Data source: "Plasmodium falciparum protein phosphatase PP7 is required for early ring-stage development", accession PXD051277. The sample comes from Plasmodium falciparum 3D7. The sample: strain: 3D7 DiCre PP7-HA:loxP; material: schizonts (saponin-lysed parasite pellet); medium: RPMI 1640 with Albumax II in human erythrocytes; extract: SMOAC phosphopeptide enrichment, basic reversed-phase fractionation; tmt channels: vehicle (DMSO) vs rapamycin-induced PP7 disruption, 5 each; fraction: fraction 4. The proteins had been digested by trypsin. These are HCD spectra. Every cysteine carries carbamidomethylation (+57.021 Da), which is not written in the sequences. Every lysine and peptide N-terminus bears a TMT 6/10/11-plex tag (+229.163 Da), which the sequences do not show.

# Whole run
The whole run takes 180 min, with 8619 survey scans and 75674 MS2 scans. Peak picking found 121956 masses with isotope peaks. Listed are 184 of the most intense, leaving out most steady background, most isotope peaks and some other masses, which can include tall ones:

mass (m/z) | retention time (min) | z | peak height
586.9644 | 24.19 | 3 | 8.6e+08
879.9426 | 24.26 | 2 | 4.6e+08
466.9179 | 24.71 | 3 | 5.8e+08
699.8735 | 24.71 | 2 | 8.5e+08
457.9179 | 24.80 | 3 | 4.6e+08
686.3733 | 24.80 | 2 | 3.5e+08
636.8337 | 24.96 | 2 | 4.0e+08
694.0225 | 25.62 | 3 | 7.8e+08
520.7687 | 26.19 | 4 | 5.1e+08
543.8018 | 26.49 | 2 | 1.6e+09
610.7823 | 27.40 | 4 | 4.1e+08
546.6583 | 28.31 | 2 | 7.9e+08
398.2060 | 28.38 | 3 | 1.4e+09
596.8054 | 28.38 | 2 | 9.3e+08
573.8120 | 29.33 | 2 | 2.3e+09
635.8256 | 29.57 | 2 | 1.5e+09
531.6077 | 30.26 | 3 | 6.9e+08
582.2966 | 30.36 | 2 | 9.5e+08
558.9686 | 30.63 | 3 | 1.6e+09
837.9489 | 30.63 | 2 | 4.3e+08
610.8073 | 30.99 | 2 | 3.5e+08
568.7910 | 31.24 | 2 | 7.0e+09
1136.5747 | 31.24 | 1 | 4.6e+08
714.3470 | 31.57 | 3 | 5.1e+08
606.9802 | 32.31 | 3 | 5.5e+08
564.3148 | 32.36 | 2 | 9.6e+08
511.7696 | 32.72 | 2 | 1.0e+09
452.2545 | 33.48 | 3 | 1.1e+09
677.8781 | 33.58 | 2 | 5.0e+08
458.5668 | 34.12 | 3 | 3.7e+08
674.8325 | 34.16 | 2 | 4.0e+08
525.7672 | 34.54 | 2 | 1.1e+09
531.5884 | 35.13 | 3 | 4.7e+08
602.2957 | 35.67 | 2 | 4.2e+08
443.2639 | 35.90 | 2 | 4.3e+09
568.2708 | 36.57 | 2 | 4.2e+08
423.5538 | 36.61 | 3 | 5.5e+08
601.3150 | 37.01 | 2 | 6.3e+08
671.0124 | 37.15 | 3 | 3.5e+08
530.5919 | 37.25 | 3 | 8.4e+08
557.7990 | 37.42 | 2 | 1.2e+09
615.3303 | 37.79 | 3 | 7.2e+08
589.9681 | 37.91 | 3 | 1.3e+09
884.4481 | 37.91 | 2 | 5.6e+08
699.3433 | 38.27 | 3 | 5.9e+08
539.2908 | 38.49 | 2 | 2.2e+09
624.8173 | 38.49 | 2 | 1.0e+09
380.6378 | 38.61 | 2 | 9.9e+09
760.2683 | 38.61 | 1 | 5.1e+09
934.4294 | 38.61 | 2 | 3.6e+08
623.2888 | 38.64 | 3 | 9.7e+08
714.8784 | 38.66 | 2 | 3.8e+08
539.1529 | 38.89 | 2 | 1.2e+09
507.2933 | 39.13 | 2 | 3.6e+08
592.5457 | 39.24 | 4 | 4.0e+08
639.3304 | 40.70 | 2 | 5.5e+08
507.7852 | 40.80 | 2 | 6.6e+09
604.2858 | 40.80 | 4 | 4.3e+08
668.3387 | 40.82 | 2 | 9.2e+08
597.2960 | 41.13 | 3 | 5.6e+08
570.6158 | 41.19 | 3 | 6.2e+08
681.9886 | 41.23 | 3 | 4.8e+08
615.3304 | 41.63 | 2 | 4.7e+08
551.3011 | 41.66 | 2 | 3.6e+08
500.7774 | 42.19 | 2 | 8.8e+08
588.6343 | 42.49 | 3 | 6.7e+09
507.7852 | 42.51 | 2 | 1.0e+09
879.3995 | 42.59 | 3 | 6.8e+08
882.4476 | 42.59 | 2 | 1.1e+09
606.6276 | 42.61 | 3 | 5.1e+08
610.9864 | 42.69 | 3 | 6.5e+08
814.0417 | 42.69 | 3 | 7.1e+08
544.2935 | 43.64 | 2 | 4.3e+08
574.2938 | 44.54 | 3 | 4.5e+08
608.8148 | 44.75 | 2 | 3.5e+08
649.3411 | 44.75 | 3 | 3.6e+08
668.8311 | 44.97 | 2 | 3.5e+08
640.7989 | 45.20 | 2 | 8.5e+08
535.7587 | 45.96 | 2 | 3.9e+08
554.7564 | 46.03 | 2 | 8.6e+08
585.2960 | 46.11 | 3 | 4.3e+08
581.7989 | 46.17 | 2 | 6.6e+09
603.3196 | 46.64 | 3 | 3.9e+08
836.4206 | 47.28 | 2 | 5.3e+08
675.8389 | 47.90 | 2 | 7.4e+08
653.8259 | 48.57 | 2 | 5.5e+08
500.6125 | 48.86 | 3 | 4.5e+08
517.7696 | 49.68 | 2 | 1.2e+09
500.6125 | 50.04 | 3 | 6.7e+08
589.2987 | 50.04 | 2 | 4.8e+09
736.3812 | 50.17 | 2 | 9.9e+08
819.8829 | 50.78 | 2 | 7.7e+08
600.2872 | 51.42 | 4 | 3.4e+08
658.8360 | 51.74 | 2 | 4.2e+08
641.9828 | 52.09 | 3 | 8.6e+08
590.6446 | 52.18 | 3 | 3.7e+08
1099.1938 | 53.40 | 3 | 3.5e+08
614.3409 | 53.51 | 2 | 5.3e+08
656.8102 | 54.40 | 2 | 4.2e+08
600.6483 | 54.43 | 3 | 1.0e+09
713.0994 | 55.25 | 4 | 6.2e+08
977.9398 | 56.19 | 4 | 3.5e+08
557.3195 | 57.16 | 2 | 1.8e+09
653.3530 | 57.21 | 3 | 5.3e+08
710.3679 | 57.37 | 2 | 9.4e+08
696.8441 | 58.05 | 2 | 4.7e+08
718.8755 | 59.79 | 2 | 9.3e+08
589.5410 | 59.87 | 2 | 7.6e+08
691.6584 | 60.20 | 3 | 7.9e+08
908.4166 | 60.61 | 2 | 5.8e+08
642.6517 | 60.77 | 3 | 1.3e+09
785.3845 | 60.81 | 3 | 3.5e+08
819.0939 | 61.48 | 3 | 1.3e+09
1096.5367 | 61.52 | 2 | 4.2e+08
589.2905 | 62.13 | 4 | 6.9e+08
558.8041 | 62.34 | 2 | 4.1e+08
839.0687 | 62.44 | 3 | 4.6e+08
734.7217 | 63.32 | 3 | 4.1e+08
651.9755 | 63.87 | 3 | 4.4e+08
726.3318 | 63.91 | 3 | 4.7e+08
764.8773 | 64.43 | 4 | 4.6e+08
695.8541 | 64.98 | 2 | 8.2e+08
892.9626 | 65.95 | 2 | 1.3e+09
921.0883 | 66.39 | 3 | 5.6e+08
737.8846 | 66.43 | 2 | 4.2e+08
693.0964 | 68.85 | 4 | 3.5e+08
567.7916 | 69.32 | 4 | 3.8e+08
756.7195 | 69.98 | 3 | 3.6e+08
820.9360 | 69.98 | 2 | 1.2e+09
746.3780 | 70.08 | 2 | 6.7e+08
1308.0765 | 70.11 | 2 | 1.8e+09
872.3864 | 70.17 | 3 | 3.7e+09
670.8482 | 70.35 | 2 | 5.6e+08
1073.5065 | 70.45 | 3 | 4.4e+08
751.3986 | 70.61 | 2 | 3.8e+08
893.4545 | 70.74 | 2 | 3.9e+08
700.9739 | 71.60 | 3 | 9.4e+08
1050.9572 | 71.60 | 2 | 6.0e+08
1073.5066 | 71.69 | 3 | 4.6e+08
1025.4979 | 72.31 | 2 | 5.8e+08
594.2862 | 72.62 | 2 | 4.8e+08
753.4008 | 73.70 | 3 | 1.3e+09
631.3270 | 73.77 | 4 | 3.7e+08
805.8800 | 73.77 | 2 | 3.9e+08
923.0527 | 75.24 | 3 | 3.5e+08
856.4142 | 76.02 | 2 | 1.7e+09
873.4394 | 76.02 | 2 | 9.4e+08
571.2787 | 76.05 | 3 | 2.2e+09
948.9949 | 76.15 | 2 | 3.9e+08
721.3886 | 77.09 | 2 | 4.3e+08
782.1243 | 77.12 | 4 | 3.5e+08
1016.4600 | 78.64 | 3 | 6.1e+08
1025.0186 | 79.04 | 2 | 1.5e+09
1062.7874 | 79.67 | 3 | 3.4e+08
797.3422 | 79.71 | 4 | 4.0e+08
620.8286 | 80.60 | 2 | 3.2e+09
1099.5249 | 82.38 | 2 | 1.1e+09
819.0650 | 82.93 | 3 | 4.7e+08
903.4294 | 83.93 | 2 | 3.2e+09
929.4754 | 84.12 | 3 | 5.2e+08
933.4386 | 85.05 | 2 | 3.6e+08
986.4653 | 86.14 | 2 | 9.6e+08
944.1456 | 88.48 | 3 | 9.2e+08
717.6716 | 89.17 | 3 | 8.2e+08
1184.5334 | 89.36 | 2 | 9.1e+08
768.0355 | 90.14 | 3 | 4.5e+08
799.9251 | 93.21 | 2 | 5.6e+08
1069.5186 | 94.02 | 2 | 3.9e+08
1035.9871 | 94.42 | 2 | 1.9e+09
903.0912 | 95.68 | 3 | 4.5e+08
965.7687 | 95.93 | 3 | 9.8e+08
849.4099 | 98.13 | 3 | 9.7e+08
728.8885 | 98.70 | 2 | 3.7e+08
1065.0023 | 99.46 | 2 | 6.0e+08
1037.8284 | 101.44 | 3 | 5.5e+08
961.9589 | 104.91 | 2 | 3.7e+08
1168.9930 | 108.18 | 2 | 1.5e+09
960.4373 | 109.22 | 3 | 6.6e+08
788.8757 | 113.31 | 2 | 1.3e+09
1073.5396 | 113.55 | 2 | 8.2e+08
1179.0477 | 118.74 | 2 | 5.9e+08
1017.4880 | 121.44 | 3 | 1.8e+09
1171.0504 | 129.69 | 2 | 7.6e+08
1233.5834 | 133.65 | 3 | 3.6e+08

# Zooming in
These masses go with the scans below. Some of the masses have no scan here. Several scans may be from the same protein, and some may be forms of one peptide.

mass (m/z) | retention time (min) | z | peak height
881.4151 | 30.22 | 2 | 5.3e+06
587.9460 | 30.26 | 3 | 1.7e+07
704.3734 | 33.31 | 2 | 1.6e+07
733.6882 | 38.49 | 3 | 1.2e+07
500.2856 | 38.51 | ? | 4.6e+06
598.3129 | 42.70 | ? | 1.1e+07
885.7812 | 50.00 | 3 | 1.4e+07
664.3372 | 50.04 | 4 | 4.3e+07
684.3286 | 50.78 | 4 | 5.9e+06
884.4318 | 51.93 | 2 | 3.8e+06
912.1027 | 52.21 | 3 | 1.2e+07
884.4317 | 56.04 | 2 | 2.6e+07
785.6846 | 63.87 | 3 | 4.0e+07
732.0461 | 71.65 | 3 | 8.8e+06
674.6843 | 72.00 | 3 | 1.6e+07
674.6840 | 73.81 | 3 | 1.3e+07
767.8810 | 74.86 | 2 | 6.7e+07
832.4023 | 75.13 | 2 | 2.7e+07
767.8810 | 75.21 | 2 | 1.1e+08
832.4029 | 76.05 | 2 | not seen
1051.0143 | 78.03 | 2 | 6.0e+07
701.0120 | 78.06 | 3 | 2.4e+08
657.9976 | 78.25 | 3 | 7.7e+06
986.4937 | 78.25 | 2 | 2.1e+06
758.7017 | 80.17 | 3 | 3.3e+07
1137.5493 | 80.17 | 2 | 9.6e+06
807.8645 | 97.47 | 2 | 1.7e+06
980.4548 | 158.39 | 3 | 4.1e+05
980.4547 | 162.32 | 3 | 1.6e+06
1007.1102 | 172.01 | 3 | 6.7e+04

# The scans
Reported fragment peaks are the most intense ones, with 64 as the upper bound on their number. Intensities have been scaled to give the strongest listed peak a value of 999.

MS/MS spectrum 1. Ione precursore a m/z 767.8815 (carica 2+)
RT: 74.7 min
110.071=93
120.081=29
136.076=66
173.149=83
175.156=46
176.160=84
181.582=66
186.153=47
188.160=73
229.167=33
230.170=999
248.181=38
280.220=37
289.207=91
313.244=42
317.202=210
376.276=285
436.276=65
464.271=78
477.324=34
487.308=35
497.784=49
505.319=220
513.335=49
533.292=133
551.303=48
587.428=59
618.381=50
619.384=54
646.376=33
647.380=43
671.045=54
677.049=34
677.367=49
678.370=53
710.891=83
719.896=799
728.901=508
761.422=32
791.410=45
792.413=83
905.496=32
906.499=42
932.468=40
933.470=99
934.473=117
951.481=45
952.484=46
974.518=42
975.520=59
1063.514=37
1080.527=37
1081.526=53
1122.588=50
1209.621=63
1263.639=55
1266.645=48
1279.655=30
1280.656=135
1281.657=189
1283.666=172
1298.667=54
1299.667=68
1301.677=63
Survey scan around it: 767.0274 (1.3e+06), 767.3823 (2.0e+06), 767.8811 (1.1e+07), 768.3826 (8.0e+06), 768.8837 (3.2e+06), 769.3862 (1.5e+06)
Marked peaks: 230.170 whole tag, 376.276 y1, 505.319 y2, 317.202 b1, 533.292 b3-98, 289.207 a1, 464.271 b2, 436.276 a2, 677.367 y4, 791.410 y5, 932.468 b7-98, 487.308 y2-18, 646.376 b4-98, 120.081 imm F
Candidates, best first:
- SFS[Phospho]INGDEK	99%
From: Rhomboid-like protease (PF3D7_0506900, Q8I433)

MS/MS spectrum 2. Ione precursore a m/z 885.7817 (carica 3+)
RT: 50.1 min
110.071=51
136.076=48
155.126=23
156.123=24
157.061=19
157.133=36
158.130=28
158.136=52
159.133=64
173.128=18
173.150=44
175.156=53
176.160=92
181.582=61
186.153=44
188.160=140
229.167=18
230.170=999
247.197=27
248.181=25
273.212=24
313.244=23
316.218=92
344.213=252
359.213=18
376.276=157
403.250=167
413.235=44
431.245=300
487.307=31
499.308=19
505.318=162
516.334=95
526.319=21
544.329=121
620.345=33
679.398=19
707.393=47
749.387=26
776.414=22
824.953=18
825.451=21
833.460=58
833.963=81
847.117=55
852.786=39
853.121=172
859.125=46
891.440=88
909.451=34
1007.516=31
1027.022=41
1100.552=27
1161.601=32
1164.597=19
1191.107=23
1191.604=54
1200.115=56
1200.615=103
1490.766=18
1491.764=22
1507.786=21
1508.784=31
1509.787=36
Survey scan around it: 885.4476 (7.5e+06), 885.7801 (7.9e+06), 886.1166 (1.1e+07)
Marked peaks: 230.170 whole tag, 431.245 b2, 344.213 b1, 853.121 parent-98(3+) 13C, 403.250 a2, 505.318 y2, 376.276 y1, 544.329 b3, 516.334 a3, 316.218 a1, 891.440 b6-98, 833.963 y10(2+) 13C, 833.460 y10(2+), 136.076 imm Y, 707.393 b4, 413.235 b2-18, 852.786 parent-98(3+), 620.345 y3, 487.307 y2-18, 749.387 y4, 776.414 b5-98, 825.451 y10-17(2+) 13C, 526.319 b3-18, 679.398 a4, 824.953 y10-17(2+)
Candidates, best first:
- NSIYS[Phospho]DTQSSKREDEK via the M+1 peak	80%
- NSIYSDT[Phospho]QSSKREDEK via the M+1 peak	5%
These differ only in where the modification sits.
From: Rhomboid-like protease (PF3D7_0506900, Q8I433)

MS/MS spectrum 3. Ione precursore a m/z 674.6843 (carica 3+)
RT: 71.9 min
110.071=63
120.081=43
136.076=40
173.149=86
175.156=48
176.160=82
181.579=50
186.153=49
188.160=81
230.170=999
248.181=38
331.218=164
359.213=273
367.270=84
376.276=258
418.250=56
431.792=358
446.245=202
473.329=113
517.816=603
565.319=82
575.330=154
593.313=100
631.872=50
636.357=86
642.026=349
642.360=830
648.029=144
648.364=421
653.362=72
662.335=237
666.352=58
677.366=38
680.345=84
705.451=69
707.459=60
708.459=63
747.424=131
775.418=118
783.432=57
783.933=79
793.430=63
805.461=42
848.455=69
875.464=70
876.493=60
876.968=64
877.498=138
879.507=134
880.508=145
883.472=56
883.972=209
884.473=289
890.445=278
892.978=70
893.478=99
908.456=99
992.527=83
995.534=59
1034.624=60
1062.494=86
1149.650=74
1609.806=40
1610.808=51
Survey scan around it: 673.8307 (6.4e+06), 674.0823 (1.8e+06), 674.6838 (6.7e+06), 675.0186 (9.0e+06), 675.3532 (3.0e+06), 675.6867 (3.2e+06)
Marked peaks: 230.170 whole tag, 517.816 y5(2+), 431.792 y3(2+), 642.026 parent-98(3+), 890.445 b6-98, 359.213 b1, 376.276 y1, 662.335 b4-98, 446.245 b2, 331.218 a1, 575.330 y6(2+), 775.418 b5-98, 593.313 b3, 1062.494 b8-98, 367.270 y2(2+), 565.319 a3, 783.933 y10-98(2+) 13C, 1149.650 y6, 1034.624 y5, 783.432 y10-98(2+), 418.250 a2, 631.872 y7(2+), 120.081 imm F
Candidates, best first:
- ESFS[Phospho]IN[Deamidated]GDEKK	90%
From: Rhomboid-like protease (PF3D7_0506900, Q8I433)

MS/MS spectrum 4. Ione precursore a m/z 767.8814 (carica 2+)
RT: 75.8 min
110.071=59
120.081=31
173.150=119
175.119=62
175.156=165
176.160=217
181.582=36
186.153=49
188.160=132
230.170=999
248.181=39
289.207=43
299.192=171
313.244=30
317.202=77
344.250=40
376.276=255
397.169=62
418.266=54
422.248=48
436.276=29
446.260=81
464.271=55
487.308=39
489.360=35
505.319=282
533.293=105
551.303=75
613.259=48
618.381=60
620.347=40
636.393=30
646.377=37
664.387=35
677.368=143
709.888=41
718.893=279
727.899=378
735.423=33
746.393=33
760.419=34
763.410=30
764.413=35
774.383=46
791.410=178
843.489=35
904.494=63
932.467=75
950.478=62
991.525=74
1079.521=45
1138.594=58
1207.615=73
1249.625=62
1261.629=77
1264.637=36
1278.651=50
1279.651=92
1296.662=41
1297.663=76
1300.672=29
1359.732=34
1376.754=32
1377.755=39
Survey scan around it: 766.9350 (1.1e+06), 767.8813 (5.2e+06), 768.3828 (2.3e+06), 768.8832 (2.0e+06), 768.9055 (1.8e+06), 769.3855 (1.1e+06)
Same precursor as scan 1. A modification may sit on another residue here, which would move the fragments between the two sites. Shared peaks include that scan's y1, y2, y4 and y5.
Marked peaks: 230.170 whole tag, 505.319 y2, 718.893 parent-98(2+), 376.276 y1, 791.410 y5, 677.368 y4, 533.293 b3-98, 446.260 b2-98, 932.467 b7-98, 991.525 y7, 904.494 y6, 397.169 b1, 1138.594 y8, 613.259 b3-18, 774.383 y5-17, 620.347 y3, 487.308 y2-18, 646.377 b4-98, 760.419 b5-98, 120.081 imm F
Candidates, best first:
- S[Phospho]FSINGDEK	99%
From: Rhomboid-like protease (PF3D7_0506900, Q8I433)

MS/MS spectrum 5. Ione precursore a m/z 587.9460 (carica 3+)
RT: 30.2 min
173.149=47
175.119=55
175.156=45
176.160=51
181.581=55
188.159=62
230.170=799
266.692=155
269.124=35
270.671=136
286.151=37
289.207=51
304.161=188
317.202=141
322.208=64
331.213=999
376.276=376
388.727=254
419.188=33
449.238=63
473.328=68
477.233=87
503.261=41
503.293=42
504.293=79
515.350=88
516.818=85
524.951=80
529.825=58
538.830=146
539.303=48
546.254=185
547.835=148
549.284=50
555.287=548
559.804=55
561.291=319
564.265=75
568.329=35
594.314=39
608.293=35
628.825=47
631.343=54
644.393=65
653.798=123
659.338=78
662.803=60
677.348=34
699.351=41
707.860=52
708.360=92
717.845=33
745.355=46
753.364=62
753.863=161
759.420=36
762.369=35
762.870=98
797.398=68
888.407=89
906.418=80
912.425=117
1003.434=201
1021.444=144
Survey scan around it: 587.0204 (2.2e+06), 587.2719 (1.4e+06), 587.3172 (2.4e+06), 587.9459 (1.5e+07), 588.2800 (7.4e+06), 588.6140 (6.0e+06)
Marked peaks: 331.213 y3(2+), 230.170 whole tag, 555.287 parent-98(3+), 376.276 y1, 388.727 y4(2+), 1003.434 b7-98, 546.254 b3-98, 266.692 y2(2+), 317.202 b1, 888.407 b6-98, 515.350 y2-17, 477.233 b2, 659.338 b4-98, 644.393 y3-17, 322.208 y3-18(2+), 449.238 a2, 559.804 y7(2+), 289.207 a1, 503.261 y6(2+), 594.314 y8-98(2+), 286.151 internal-ER, 759.420 y4-17
Candidates, best first:
- SCS[Phospho]INDDERK	99%
From: Rhomboid-like protease (PF3D7_0506900, Q8I433)

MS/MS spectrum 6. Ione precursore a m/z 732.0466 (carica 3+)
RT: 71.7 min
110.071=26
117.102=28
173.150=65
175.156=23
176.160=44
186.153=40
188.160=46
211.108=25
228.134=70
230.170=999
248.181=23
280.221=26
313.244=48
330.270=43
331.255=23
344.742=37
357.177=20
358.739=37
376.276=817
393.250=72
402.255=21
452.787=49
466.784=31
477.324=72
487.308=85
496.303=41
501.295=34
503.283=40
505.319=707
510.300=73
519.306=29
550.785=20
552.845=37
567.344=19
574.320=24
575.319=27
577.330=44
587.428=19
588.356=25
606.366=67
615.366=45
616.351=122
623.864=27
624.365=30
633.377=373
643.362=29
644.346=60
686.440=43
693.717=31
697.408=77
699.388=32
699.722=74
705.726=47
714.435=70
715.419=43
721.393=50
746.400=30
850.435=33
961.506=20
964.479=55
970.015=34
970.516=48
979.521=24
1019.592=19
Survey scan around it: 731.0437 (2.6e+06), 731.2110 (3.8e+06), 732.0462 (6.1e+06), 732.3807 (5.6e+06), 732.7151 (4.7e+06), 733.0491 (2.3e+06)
Marked peaks: 230.170 whole tag, 376.276 y1, 699.722 parent-98(3+) 13C, 510.300 b5-98(2+), 477.324 y2, 393.250 b3-98(2+), 606.366 y3, 964.479 y6, 721.393 y4, 358.739 b2(2+), 850.435 y5, 699.388 parent-98(3+), 466.784 b4-98(2+), 624.365 b7-98(2+) 13C, 623.864 b7-98(2+), 588.356 y3-18, 357.177 internal-INE, 1019.592 b5-98, 587.428 b1
Candidates, best first:
- KES[Phospho]FSINEDETK	90%
- KESFS[Phospho]INEDETK	5%
These differ only in where the modification sits.
From: Rhomboid-like protease (PF3D7_0506900, Q8I433)

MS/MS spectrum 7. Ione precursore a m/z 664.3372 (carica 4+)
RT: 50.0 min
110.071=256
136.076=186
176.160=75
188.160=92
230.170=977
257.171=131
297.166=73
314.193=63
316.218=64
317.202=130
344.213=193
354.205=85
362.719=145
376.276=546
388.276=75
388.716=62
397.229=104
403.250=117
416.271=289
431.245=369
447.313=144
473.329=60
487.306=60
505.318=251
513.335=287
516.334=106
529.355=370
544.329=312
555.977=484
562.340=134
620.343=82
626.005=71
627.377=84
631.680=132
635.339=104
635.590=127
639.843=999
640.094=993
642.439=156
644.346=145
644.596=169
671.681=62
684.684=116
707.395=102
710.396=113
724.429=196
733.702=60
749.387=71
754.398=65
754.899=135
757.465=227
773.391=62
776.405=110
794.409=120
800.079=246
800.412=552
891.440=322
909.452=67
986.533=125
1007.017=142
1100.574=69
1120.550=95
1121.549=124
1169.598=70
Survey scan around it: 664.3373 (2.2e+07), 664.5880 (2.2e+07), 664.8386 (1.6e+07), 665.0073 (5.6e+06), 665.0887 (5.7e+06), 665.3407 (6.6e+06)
Marked peaks: 639.843 parent-98(4+), 640.094 parent-98(4+) 13C, 230.170 whole tag, 376.276 y1, 431.245 b2, 891.440 b6-18, 544.329 b3, 505.318 y2, 344.213 b1, 136.076 imm Y, 1007.017 y13-98(2+), 1121.549 b8-18 13C, 403.250 a2, 516.334 a3, 707.395 b4, 1120.550 b8-18, 620.343 y3, 749.387 y4, 909.452 b6, 316.218 a1, 487.306 y2-18
Candidates, best first:
- NSIYSDTQSS[Phospho]KREDEK	30%
- NSIYSDTQS[Phospho]SKREDEK	25%
- NSIYSDT[Phospho]QSSKREDEK	20%
- NSIYS[Phospho]DTQSSKREDEK	20%
These differ only in where the modification sits.
From: Rhomboid-like protease (PF3D7_0506900, Q8I433)

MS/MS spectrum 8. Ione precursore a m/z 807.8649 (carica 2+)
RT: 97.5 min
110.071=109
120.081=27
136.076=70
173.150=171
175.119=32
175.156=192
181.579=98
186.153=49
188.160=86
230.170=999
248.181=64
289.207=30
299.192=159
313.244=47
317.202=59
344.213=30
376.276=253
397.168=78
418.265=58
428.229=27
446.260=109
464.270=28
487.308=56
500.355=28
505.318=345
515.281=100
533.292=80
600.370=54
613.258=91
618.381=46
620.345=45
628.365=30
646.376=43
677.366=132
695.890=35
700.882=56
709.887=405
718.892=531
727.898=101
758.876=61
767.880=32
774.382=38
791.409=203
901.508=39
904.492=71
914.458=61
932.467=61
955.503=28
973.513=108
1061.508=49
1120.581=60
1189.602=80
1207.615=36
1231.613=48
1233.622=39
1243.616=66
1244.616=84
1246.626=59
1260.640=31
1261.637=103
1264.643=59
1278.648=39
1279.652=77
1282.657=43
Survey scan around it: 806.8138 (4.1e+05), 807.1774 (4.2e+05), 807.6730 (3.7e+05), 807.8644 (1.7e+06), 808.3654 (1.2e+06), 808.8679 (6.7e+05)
Against scan 1, this peptide measures about 79.97 Da heavier. Shared peaks include that scan's y1, y2, y4 and y5. Moved by the same mass: that scan's b1 to 397.168.
Marked peaks: 230.170 whole tag, 505.318 y2, 376.276 y1, 791.409 y5, 677.366 y4, 446.260 b2-98, 973.513 y7-98, 613.258 b3-98, 397.168 b1, 904.492 y6, 758.876 parent-98(2+), 1120.581 y8-98, 487.308 y2-18, 620.345 y3, 774.382 y5-17, 120.081 imm F
Candidates, best first:
- S[Phospho]FS[Phospho]INGDEK	99%
From: Rhomboid-like protease (PF3D7_0506900, Q8I433)

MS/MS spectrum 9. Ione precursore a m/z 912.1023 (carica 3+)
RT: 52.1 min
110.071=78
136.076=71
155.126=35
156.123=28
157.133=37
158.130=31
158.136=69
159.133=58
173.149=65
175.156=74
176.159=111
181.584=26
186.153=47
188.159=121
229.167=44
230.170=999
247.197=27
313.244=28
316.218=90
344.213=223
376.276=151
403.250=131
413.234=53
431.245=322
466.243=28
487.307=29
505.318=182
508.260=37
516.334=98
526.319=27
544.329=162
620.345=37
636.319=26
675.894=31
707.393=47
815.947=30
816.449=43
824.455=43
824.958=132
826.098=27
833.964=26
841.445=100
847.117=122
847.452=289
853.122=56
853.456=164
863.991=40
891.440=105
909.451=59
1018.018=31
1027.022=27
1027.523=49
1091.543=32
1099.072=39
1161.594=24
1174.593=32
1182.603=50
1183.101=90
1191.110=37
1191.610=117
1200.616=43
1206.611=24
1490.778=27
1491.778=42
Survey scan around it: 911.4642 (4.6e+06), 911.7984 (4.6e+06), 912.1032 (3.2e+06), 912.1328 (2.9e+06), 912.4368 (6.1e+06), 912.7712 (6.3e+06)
Marked peaks: 230.170 whole tag, 431.245 b2, 344.213 b1, 505.318 y2, 544.329 b3, 376.276 y1, 403.250 a2, 891.440 b6-98, 516.334 a3, 316.218 a1, 136.076 imm Y, 413.234 b2-18, 707.393 b4, 824.455 y10-98(2+), 620.345 y3, 487.307 y2-18, 526.319 b3-18
Candidates, best first:
- NSIYS[Phospho]DTQS[Phospho]SKREDEK	30%
- NSIYS[Phospho]DTQSS[Phospho]KREDEK	25%
- NSIYS[Phospho]DT[Phospho]QSSKREDEK	20%
- NSIYSDT[Phospho]QS[Phospho]SKREDEK	10%
These differ only in where the modification sits.
From: Rhomboid-like protease (PF3D7_0506900, Q8I433)

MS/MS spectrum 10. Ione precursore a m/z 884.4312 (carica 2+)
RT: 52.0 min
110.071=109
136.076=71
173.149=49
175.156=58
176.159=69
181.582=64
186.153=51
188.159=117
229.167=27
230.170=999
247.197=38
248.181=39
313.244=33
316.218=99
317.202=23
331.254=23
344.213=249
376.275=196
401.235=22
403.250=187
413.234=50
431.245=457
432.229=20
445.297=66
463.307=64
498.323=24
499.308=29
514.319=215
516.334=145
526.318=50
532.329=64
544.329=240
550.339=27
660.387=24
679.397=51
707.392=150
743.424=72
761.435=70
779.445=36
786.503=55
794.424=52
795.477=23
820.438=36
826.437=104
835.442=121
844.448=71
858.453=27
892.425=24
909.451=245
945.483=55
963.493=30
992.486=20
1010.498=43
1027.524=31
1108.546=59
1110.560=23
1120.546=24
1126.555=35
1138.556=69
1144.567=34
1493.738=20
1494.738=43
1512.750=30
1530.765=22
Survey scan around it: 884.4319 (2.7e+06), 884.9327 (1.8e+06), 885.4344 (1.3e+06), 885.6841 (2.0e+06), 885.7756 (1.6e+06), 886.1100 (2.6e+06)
Marked peaks: 230.170 whole tag, 431.245 b2, 344.213 b1, 909.451 b6, 544.329 b3, 376.275 y1, 403.250 a2, 707.392 b4, 516.334 a3, 835.442 parent-98(2+), 316.218 a1, 136.076 imm Y, 761.435 y5-98, 1138.556 b8, 445.297 y2-18, 463.307 y2, 532.329 y3-98, 794.424 b5, 679.397 a4, 526.318 b3-18, 413.234 b2-18, 1010.498 b7, 1126.555 y8-98, 963.493 y7-98, 892.425 b6-17, 1120.546 b8-18, 660.387 y4-98, 1110.560 a8, 992.486 b7-18
Candidates, best first:
- NSIYSDTQS[Phospho]SK	85%
- NSIYSDTQSS[Phospho]K	15%
These differ only in where the modification sits.
From: Rhomboid-like protease (PF3D7_0506900, Q8I433)

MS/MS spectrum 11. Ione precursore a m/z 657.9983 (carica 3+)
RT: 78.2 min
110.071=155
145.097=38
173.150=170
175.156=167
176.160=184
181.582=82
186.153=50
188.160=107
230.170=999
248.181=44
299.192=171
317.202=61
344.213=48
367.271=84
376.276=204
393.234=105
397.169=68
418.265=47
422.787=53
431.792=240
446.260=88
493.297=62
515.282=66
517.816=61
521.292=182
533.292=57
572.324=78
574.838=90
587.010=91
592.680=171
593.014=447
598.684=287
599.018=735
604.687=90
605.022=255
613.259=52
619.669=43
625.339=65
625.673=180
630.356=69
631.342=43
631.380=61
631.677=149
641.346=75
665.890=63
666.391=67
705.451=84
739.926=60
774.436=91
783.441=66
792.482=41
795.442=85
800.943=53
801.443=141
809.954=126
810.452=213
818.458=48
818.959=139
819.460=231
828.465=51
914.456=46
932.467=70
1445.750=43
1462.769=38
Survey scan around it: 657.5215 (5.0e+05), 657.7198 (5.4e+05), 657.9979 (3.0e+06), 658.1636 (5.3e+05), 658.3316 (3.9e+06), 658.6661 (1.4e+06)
Against scan 3, this peptide measures about 50.06 Da lighter. The peaks in common include that scan's y1, y2(2+), y3(2+) and y5(2+).
Marked peaks: 230.170 whole tag, 431.792 y3(2+), 376.276 y1, 574.838 y6(2+), 446.260 b2-98, 367.271 y2(2+), 397.169 b1, 666.391 y8-98(2+) 13C, 625.339 parent-98(3+), 665.890 y8-98(2+), 631.380 y7(2+), 517.816 y5(2+), 422.787 y3-18(2+), 613.259 b3-98
Candidates, best first:
- S[Phospho]FS[Phospho]INGDEKK	90%
From: Rhomboid-like protease (PF3D7_0506900, Q8I433)

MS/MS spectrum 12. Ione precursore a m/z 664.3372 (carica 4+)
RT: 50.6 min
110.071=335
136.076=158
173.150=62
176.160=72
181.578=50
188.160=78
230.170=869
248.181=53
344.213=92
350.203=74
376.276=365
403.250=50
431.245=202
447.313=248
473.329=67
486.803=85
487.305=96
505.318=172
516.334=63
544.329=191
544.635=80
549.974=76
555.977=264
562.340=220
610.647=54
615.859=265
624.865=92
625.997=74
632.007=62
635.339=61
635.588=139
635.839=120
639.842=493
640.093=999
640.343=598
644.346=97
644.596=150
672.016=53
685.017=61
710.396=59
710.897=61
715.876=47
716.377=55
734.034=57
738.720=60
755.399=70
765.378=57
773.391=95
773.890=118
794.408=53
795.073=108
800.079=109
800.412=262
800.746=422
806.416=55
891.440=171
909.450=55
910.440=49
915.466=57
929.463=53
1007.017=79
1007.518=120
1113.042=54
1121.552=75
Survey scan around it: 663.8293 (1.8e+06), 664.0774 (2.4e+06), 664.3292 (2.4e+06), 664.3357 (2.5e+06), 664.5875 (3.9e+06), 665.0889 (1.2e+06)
Marked peaks: 640.093 parent-98(4+) 13C, 230.170 whole tag, 640.343 parent-98(4+) 13C2, 639.842 parent-98(4+), 376.276 y1, 431.245 b2, 544.329 b3, 505.318 y2, 891.440 b6-18, 136.076 imm Y, 1007.518 y13-98(2+) 13C, 487.305 y2-18, 344.213 b1, 1007.017 y13-98(2+), 516.334 a3, 909.450 b6, 403.250 a2
Candidates, best first:
- NSIYSDTQS[Phospho]SKREDEK	30%
- NSIYSDTQSS[Phospho]KREDEK	30%
- NSIYSDT[Phospho]QSSKREDEK	15%
- NSIYS[Phospho]DTQSSKREDEK	15%
These differ only in where the modification sits.
From: Rhomboid-like protease (PF3D7_0506900, Q8I433)

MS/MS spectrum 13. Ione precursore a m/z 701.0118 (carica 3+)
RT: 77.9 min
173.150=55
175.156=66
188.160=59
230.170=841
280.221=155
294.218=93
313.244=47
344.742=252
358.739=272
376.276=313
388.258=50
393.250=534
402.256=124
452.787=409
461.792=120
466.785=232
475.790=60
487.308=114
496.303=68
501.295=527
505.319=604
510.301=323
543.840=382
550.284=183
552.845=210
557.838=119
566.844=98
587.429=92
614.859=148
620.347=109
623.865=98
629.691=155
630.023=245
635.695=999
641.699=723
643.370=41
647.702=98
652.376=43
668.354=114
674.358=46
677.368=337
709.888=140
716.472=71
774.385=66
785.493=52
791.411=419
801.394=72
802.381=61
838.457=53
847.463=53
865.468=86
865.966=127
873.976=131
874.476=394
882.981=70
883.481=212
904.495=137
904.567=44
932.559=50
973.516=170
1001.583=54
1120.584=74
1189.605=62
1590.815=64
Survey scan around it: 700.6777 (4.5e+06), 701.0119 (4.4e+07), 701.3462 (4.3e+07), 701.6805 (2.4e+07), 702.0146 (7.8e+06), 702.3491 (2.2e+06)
Against scan 8, the neutral mass is about 486.30 Da heavier. Shared peaks include scan 8's y1, y2, y3, y4, y5 and y6.
Marked peaks: 230.170 whole tag, 505.319 y2, 393.250 b3-98(2+), 791.411 y5, 677.368 y4, 376.276 y1, 358.739 b2(2+), 466.785 b4-98(2+), 550.284 b5-98(2+), 973.516 y7-98, 904.495 y6, 487.308 y2-18, 668.354 parent-98(3+), 620.347 y3, 294.218 b1(2+), 587.429 b1, 865.468 b3-18, 1120.584 y8-98, 716.472 b2, 774.385 y5-17, 785.493 b3-98, 932.559 b4-98
Candidates, best first:
- KES[Phospho]FS[Phospho]INGDEK	99%
From: Rhomboid-like protease (PF3D7_0506900, Q8I433)

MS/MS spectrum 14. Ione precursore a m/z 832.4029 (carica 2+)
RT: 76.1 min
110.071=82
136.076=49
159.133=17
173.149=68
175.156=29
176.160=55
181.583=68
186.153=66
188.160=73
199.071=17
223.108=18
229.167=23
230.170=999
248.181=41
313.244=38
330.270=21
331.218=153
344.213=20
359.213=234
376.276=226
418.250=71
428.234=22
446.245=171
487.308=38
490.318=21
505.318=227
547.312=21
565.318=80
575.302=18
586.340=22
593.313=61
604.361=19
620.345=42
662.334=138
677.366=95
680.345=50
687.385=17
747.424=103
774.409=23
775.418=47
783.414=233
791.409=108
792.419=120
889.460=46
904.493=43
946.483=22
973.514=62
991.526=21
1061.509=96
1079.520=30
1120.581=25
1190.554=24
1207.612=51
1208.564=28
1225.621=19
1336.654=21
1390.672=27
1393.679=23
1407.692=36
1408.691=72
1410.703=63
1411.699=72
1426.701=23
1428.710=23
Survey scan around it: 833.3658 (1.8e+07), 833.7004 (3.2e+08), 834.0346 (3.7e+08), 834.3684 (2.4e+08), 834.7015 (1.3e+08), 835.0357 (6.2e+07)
Against scan 8, the neutral mass is about 49.08 Da heavier. Shared peaks include scan 8's y1, y2, y3, y4, y5 and y6. Shifted by that mass: that scan's b1 to 446.245 (b2 here).
Marked peaks: 230.170 whole tag, 359.213 b1, 783.414 parent-98(2+), 505.318 y2, 376.276 y1, 446.245 b2, 331.218 a1, 662.334 b4-98, 791.409 y5, 1061.509 b8-98, 677.366 y4, 565.318 a3, 418.250 a2, 973.514 y7-98, 593.313 b3, 1207.612 y9-98, 775.418 b5-98, 889.460 b6-98, 904.493 y6, 620.345 y3, 487.308 y2-18, 1120.581 y8-98, 1190.554 b9-98, 946.483 b7-98, 428.234 b2-18, 575.302 b3-18
Candidates, best first:
- ESFS[Phospho]INGDEK	99%
From: Rhomboid-like protease (PF3D7_0506900, Q8I433)

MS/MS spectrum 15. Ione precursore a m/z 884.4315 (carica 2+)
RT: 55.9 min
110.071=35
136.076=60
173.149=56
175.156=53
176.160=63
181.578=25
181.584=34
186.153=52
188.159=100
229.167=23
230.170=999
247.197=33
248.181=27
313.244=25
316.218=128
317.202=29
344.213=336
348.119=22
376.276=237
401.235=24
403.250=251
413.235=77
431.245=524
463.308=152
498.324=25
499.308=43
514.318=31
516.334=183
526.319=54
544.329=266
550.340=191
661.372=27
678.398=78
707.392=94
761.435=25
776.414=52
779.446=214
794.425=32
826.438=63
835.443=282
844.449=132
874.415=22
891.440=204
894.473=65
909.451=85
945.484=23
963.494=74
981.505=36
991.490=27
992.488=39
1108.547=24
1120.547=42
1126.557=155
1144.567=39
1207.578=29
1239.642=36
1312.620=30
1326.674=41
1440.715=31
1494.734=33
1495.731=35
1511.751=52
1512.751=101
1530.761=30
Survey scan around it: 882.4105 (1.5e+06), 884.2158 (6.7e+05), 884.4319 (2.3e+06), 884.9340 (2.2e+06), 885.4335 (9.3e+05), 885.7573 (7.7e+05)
The same precursor as scan 10, but 4 min later. A modification may sit on another residue here, which would move the fragments between the two sites. Shared peaks include that scan's b1, b2, b3, b4, y1 and y2.
Marked peaks: 230.170 whole tag, 431.245 b2, 344.213 b1, 835.443 parent-98(2+), 544.329 b3, 403.250 a2, 376.276 y1, 779.446 y5, 891.440 b6-98, 550.340 y3, 516.334 a3, 1126.557 y8-98, 463.308 y2, 316.218 a1, 707.392 b4, 678.398 y4, 413.235 b2-18, 963.494 y7-98, 894.473 y6, 136.076 imm Y, 526.319 b3-18, 776.414 b5-98, 1120.547 b8-98, 1326.674 y10-98, 992.488 b7-98, 1239.642 y9-98, 1207.578 b9-98, 661.372 y4-17, 761.435 y5-18
Candidates, best first:
- NSIYS[Phospho]DTQSSK	95%
From: Rhomboid-like protease (PF3D7_0506900, Q8I433)

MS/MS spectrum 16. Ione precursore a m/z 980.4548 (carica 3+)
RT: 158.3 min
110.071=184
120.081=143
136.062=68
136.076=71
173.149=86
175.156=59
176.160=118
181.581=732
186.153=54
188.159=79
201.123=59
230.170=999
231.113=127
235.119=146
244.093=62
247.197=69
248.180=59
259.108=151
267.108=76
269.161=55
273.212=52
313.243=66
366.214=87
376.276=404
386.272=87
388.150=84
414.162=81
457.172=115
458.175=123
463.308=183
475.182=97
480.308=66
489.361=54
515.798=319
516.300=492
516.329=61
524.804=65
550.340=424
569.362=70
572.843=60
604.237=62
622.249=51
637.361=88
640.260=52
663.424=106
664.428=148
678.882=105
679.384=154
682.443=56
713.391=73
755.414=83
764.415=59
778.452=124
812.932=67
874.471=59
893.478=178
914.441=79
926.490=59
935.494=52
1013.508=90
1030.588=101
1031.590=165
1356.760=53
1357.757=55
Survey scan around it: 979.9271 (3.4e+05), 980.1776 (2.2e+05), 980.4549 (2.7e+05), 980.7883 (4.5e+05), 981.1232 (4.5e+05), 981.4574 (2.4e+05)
Marked peaks: 230.170 whole tag, 550.340 y3, 376.276 y1, 515.798 b7-98(2+), 463.308 y2, 893.478 y6, 120.081 imm F, 778.452 y5, 663.424 y4, 1030.588 b7-98, 386.272 b1, 569.362 b3-17, 682.443 b4-17
Candidates, best first:
- RISIFS[Phospho]DLET[Phospho]S[Phospho]TNIDDISSK	25%
- RISIFS[Phospho]DLETS[Phospho]T[Phospho]NIDDISSK	25%
- RISIFSDLET[Phospho]S[Phospho]T[Phospho]NIDDISSK	15%
- RISIFS[Phospho]DLET[Phospho]ST[Phospho]NIDDISSK	15%
These differ only in where the modification sits.
From: Rhomboid-like protease (PF3D7_0506900, Q8I433)

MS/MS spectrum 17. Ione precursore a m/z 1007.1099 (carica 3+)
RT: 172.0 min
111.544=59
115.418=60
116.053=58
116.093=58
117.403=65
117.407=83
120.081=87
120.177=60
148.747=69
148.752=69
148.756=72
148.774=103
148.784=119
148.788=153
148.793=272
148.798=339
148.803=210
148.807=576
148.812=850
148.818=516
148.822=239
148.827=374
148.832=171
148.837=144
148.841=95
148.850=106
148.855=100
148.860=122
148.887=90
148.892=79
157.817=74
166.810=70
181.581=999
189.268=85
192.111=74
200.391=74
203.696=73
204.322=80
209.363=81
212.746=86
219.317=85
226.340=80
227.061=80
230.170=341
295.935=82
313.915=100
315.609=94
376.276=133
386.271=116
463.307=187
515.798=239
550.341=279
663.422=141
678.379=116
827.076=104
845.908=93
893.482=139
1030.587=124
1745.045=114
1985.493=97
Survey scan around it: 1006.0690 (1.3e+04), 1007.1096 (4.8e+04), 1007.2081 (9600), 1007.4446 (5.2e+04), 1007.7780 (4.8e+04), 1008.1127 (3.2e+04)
Marked peaks: 230.170 whole tag, 550.341 y3, 515.798 b7-98(2+), 463.307 y2, 663.422 y4, 893.482 y6, 376.276 y1, 1030.587 b7-98, 386.271 b1, 120.081 imm F
Candidates, best first:
- RISIFS[Phospho]DLET[Phospho]S[Phospho]T[Phospho]NIDDISSK	60%
- RIS[Phospho]IFSDLET[Phospho]S[Phospho]T[Phospho]NIDDISSK	25%
These differ only in where the modification sits.
From: Rhomboid-like protease (PF3D7_0506900, Q8I433)

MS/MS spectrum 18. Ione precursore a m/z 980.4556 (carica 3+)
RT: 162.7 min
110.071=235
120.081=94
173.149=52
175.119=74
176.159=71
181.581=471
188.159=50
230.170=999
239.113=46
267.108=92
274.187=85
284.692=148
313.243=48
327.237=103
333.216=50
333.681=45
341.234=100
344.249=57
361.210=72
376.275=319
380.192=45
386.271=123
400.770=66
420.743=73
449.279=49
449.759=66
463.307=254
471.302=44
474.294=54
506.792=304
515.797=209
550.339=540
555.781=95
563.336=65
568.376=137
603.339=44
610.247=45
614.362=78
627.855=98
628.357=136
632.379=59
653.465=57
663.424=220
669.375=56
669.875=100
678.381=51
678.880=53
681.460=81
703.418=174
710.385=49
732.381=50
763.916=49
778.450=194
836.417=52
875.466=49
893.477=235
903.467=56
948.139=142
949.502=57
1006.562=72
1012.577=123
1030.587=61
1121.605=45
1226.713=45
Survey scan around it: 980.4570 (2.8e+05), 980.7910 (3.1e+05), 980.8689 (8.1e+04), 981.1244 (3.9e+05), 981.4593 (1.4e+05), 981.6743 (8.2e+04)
Marked peaks: 230.170 whole tag, 550.339 y3, 376.275 y1, 463.307 y2, 893.477 y6, 663.424 y4, 515.797 b7-98(2+), 778.450 y5, 284.692 b3-98(2+), 568.376 b3-98, 386.271 b1, 341.234 b4-98(2+), 555.781 b7-18(2+), 120.081 imm F, 681.460 b4-98, 1006.562 y7, 1030.587 b7-98, 875.466 y6-18, 333.681 b3(2+)
Candidates, best first:
- RIS[Phospho]IFSDLET[Phospho]S[Phospho]TNIDDISSK	40%
- RIS[Phospho]IFSDLETS[Phospho]T[Phospho]NIDDISSK	30%
- RIS[Phospho]IFSDLET[Phospho]ST[Phospho]NIDDISSK	20%
These differ only in where the modification sits.
From: Rhomboid-like protease (PF3D7_0506900, Q8I433)

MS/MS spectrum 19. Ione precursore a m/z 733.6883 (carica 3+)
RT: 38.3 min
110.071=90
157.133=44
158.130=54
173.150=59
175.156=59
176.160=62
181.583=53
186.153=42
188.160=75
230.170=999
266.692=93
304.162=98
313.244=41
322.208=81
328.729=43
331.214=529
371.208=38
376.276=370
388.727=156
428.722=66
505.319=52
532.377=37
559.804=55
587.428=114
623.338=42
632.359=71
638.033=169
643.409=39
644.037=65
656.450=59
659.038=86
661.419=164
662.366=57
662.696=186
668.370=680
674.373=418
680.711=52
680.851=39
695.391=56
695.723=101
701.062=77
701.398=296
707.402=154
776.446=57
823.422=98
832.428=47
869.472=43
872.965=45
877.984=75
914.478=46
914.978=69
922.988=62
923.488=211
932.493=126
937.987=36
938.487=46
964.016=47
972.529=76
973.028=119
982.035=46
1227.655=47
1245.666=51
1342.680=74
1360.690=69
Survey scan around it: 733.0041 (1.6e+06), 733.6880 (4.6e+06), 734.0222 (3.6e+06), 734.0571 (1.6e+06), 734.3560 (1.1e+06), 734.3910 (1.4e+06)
Compared with scan 5, the neutral mass is about 437.23 Da heavier. The peaks in common include that scan's y1, y2(2+), y3(2+), y4(2+) and y7(2+).
Marked peaks: 230.170 whole tag, 331.214 y3(2+), 376.276 y1, 661.419 y3, 388.727 y4(2+), 587.428 b1, 266.692 y2(2+), 322.208 y3-18(2+), 656.450 b2-98, 776.446 y4, 559.804 y7(2+), 328.729 b2-98(2+), 643.409 y3-18, 532.377 y2
Candidates, best first:
- KS[Phospho]CS[Phospho]INDDERK	99%
From: Rhomboid-like protease (PF3D7_0506900, Q8I433)

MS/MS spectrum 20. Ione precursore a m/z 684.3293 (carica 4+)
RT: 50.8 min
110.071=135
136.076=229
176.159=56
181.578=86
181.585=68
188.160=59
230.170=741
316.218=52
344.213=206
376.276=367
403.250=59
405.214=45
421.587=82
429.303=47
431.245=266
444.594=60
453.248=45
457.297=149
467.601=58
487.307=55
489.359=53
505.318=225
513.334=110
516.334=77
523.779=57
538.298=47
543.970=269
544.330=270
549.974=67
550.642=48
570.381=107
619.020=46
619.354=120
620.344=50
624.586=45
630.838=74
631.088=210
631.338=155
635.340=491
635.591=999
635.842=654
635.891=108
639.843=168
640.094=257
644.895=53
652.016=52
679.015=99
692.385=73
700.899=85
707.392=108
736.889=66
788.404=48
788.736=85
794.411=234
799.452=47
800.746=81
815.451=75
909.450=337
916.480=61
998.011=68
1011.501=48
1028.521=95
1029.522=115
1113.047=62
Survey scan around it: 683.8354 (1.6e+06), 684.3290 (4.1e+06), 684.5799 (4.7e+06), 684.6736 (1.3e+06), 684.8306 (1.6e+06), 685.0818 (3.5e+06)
Relative to scan 15, the neutral mass is about 966.44 Da heavier. Recurring here: scan 15's b1, b2, b3, b4 and y1.
Marked peaks: 230.170 whole tag, 376.276 y1, 909.450 b6, 544.330 b3, 431.245 b2, 136.076 imm Y, 505.318 y2, 344.213 b1, 707.392 b4, 421.587 y6(3+), 516.334 a3, 403.250 a2, 487.307 y2-18, 316.218 a1, 620.344 y3, 453.248 y5(2+)
Candidates, best first:
- NSIYSDTQS[Phospho]S[Phospho]KREDEK	50%
- NSIYSDT[Phospho]QS[Phospho]SKREDEK	25%
- NSIYSDT[Phospho]QSS[Phospho]KREDEK	20%
These differ only in where the modification sits.
From: Rhomboid-like protease (PF3D7_0506900, Q8I433)

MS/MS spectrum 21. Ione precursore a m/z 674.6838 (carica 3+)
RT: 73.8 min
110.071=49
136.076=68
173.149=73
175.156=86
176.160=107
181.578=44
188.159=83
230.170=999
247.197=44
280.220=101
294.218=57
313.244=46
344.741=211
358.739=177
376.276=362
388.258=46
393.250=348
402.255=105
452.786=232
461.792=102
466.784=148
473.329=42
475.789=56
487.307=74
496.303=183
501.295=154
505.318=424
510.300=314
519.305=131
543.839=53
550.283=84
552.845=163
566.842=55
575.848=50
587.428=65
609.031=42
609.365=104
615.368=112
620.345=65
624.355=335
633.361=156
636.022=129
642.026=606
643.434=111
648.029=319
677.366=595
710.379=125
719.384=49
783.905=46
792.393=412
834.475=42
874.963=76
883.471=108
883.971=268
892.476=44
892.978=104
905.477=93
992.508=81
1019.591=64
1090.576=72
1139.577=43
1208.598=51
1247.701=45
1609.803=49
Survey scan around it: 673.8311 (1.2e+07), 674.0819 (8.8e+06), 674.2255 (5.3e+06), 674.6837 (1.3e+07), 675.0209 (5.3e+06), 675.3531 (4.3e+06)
Compared with scan 13, the neutral mass is about 78.98 Da lighter. Recurring here: that scan's b1, b1(2+), b2(2+), y1, y2, y3 and y4.
Marked peaks: 230.170 whole tag, 642.026 parent-98(3+), 677.366 y4, 505.318 y2, 792.393 y5, 376.276 y1, 393.250 b3-18(2+), 624.355 b7-98(2+), 510.300 b5-98(2+), 358.739 b2(2+), 466.784 b4-18(2+), 710.379 b9-98(2+), 402.255 b3(2+), 905.477 y6, 550.283 b5-18(2+), 487.307 y2-18, 620.345 y3, 587.428 b1, 1019.591 b5-98, 294.218 b1(2+), 475.789 b4(2+), 566.842 b6-98(2+), 1208.598 y9-98, 1247.701 b7-98
Candidates, best first:
- KESFS[Phospho]IN[Deamidated]GDEK	90%
From: Rhomboid-like protease (PF3D7_0506900, Q8I433)

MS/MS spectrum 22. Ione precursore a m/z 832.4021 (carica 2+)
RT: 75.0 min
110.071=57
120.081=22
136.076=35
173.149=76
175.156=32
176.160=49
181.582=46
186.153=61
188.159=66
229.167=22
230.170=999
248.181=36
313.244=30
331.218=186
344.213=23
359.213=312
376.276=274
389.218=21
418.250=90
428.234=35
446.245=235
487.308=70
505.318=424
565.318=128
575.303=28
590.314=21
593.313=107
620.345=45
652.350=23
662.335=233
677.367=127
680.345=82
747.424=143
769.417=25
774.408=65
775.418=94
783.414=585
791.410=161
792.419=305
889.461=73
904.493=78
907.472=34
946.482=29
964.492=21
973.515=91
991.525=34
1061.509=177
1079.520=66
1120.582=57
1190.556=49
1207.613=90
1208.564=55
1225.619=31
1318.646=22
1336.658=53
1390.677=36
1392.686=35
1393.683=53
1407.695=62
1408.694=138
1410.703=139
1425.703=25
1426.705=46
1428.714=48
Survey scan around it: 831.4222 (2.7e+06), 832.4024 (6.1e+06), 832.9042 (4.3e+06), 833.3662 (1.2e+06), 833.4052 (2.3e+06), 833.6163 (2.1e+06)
Same precursor as scan 14. Shared peaks include that scan's b2, b3, y1, y2, y3, y4, y5 and y6.
Marked peaks: 230.170 whole tag, 783.414 parent-98(2+), 505.318 y2, 359.213 b1, 376.276 y1, 446.245 b2, 662.335 b4-98, 331.218 a1, 1061.509 b8-98, 791.410 y5, 565.318 a3, 677.367 y4, 593.313 b3, 775.418 b5-98, 973.515 y7-98, 1207.613 y9-98, 418.250 a2, 904.493 y6, 889.461 b6-98, 487.308 y2-18, 1120.582 y8-98, 1190.556 b9-98, 620.345 y3, 428.234 b2-18, 946.482 b7-98, 575.303 b3-18, 120.081 imm F
Candidates, best first:
- ESFS[Phospho]INGDEK	99%
From: Rhomboid-like protease (PF3D7_0506900, Q8I433)

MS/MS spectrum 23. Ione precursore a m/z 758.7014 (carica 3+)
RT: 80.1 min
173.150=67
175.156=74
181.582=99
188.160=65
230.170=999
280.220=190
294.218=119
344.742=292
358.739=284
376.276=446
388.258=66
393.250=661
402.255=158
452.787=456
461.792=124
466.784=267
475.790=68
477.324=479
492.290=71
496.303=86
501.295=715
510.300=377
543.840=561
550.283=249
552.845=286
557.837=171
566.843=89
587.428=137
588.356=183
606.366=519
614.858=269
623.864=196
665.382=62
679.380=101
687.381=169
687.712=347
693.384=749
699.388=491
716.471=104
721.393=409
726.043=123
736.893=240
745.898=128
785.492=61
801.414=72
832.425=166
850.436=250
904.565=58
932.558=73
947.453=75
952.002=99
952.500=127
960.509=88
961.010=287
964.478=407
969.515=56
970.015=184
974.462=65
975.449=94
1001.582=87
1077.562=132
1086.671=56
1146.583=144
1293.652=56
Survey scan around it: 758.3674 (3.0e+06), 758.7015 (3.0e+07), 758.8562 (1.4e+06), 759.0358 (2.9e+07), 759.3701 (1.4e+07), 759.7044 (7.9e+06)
Compared with scan 6, the neutral mass is about 79.96 Da heavier. Recurring here: that scan's b1, b2(2+), y1, y2, y3, y4, y5 and y6.
Marked peaks: 230.170 whole tag, 393.250 b3-98(2+), 606.366 y3, 477.324 y2, 376.276 y1, 721.393 y4, 964.478 y6, 358.739 b2(2+), 466.784 b4-98(2+), 850.436 y5, 550.283 b5-98(2+), 588.356 y3-18, 832.425 y5-18, 1146.583 y8-98, 587.428 b1, 1077.562 y7, 726.043 parent-98(3+), 294.218 b1(2+), 716.471 b2, 947.453 y6-17, 932.558 b4-98, 785.492 b3-98, 1293.652 y9-98
Candidates, best first:
- KES[Phospho]FS[Phospho]INEDETK	99%
From: Rhomboid-like protease (PF3D7_0506900, Q8I433)

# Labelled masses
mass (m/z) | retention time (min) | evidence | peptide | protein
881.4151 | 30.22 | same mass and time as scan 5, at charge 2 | SCS[Phospho]INDDERK | Rhomboid-like protease (Q8I433)
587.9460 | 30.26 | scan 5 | SCS[Phospho]INDDERK | Rhomboid-like protease (Q8I433)
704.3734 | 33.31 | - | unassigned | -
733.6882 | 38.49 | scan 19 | KS[Phospho]CS[Phospho]INDDERK | Rhomboid-like protease (Q8I433)
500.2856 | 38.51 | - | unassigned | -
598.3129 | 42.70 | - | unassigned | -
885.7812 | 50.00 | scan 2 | NSIYS[Phospho]DTQSSKREDEK via the M+1 peak (site uncertain) | Rhomboid-like protease (Q8I433)
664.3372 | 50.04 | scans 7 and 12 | NSIYSDTQSS[Phospho]KREDEK (site uncertain) | Rhomboid-like protease (Q8I433)
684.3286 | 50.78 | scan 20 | NSIYSDTQS[Phospho]S[Phospho]KREDEK (site uncertain) | Rhomboid-like protease (Q8I433)
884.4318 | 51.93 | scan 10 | NSIYSDTQS[Phospho]SK (site uncertain) | Rhomboid-like protease (Q8I433)
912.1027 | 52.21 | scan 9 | NSIYS[Phospho]DTQS[Phospho]SKREDEK (site uncertain) | Rhomboid-like protease (Q8I433)
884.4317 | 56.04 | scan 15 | NSIYS[Phospho]DTQSSK | Rhomboid-like protease (Q8I433)
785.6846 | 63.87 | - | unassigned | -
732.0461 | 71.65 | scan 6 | KES[Phospho]FSINEDETK (site uncertain) | Rhomboid-like protease (Q8I433)
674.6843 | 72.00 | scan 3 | ESFS[Phospho]IN[Deamidated]GDEKK | Rhomboid-like protease (Q8I433)
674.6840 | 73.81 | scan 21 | KESFS[Phospho]IN[Deamidated]GDEK | Rhomboid-like protease (Q8I433)
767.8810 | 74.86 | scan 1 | SFS[Phospho]INGDEK | Rhomboid-like protease (Q8I433)
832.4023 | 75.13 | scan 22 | ESFS[Phospho]INGDEK | Rhomboid-like protease (Q8I433)
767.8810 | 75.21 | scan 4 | S[Phospho]FSINGDEK | Rhomboid-like protease (Q8I433)
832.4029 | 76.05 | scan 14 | ESFS[Phospho]INGDEK | Rhomboid-like protease (Q8I433)
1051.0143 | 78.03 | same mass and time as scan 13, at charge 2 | KES[Phospho]FS[Phospho]INGDEK | Rhomboid-like protease (Q8I433)
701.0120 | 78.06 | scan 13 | KES[Phospho]FS[Phospho]INGDEK | Rhomboid-like protease (Q8I433)
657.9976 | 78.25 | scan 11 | S[Phospho]FS[Phospho]INGDEKK | Rhomboid-like protease (Q8I433)
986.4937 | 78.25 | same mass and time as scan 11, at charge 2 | S[Phospho]FS[Phospho]INGDEKK | Rhomboid-like protease (Q8I433)
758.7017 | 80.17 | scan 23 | KES[Phospho]FS[Phospho]INEDETK | Rhomboid-like protease (Q8I433)
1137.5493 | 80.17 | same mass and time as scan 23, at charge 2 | KES[Phospho]FS[Phospho]INEDETK | Rhomboid-like protease (Q8I433)
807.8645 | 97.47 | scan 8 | S[Phospho]FS[Phospho]INGDEK | Rhomboid-like protease (Q8I433)
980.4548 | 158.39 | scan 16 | RISIFS[Phospho]DLET[Phospho]S[Phospho]TNIDDISSK (site uncertain) | Rhomboid-like protease (Q8I433)
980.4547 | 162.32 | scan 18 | RIS[Phospho]IFSDLET[Phospho]S[Phospho]TNIDDISSK (site uncertain) | Rhomboid-like protease (Q8I433)
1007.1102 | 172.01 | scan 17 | RISIFS[Phospho]DLET[Phospho]S[Phospho]T[Phospho]NIDDISSK (site uncertain) | Rhomboid-like protease (Q8I433)

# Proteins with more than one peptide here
- Scans 1, 2, 3, 4, 5, 6, 7, 8, 9, 10, 11, 12, 13, 14, 15, 16, 17, 18, 19, 20, 21, 22 and 23: 11 peptides of Rhomboid-like protease (PF3D7_0506900, Q8I433). These scans cover residues 90-101, 167-189 and 201-236 of its 759 residues.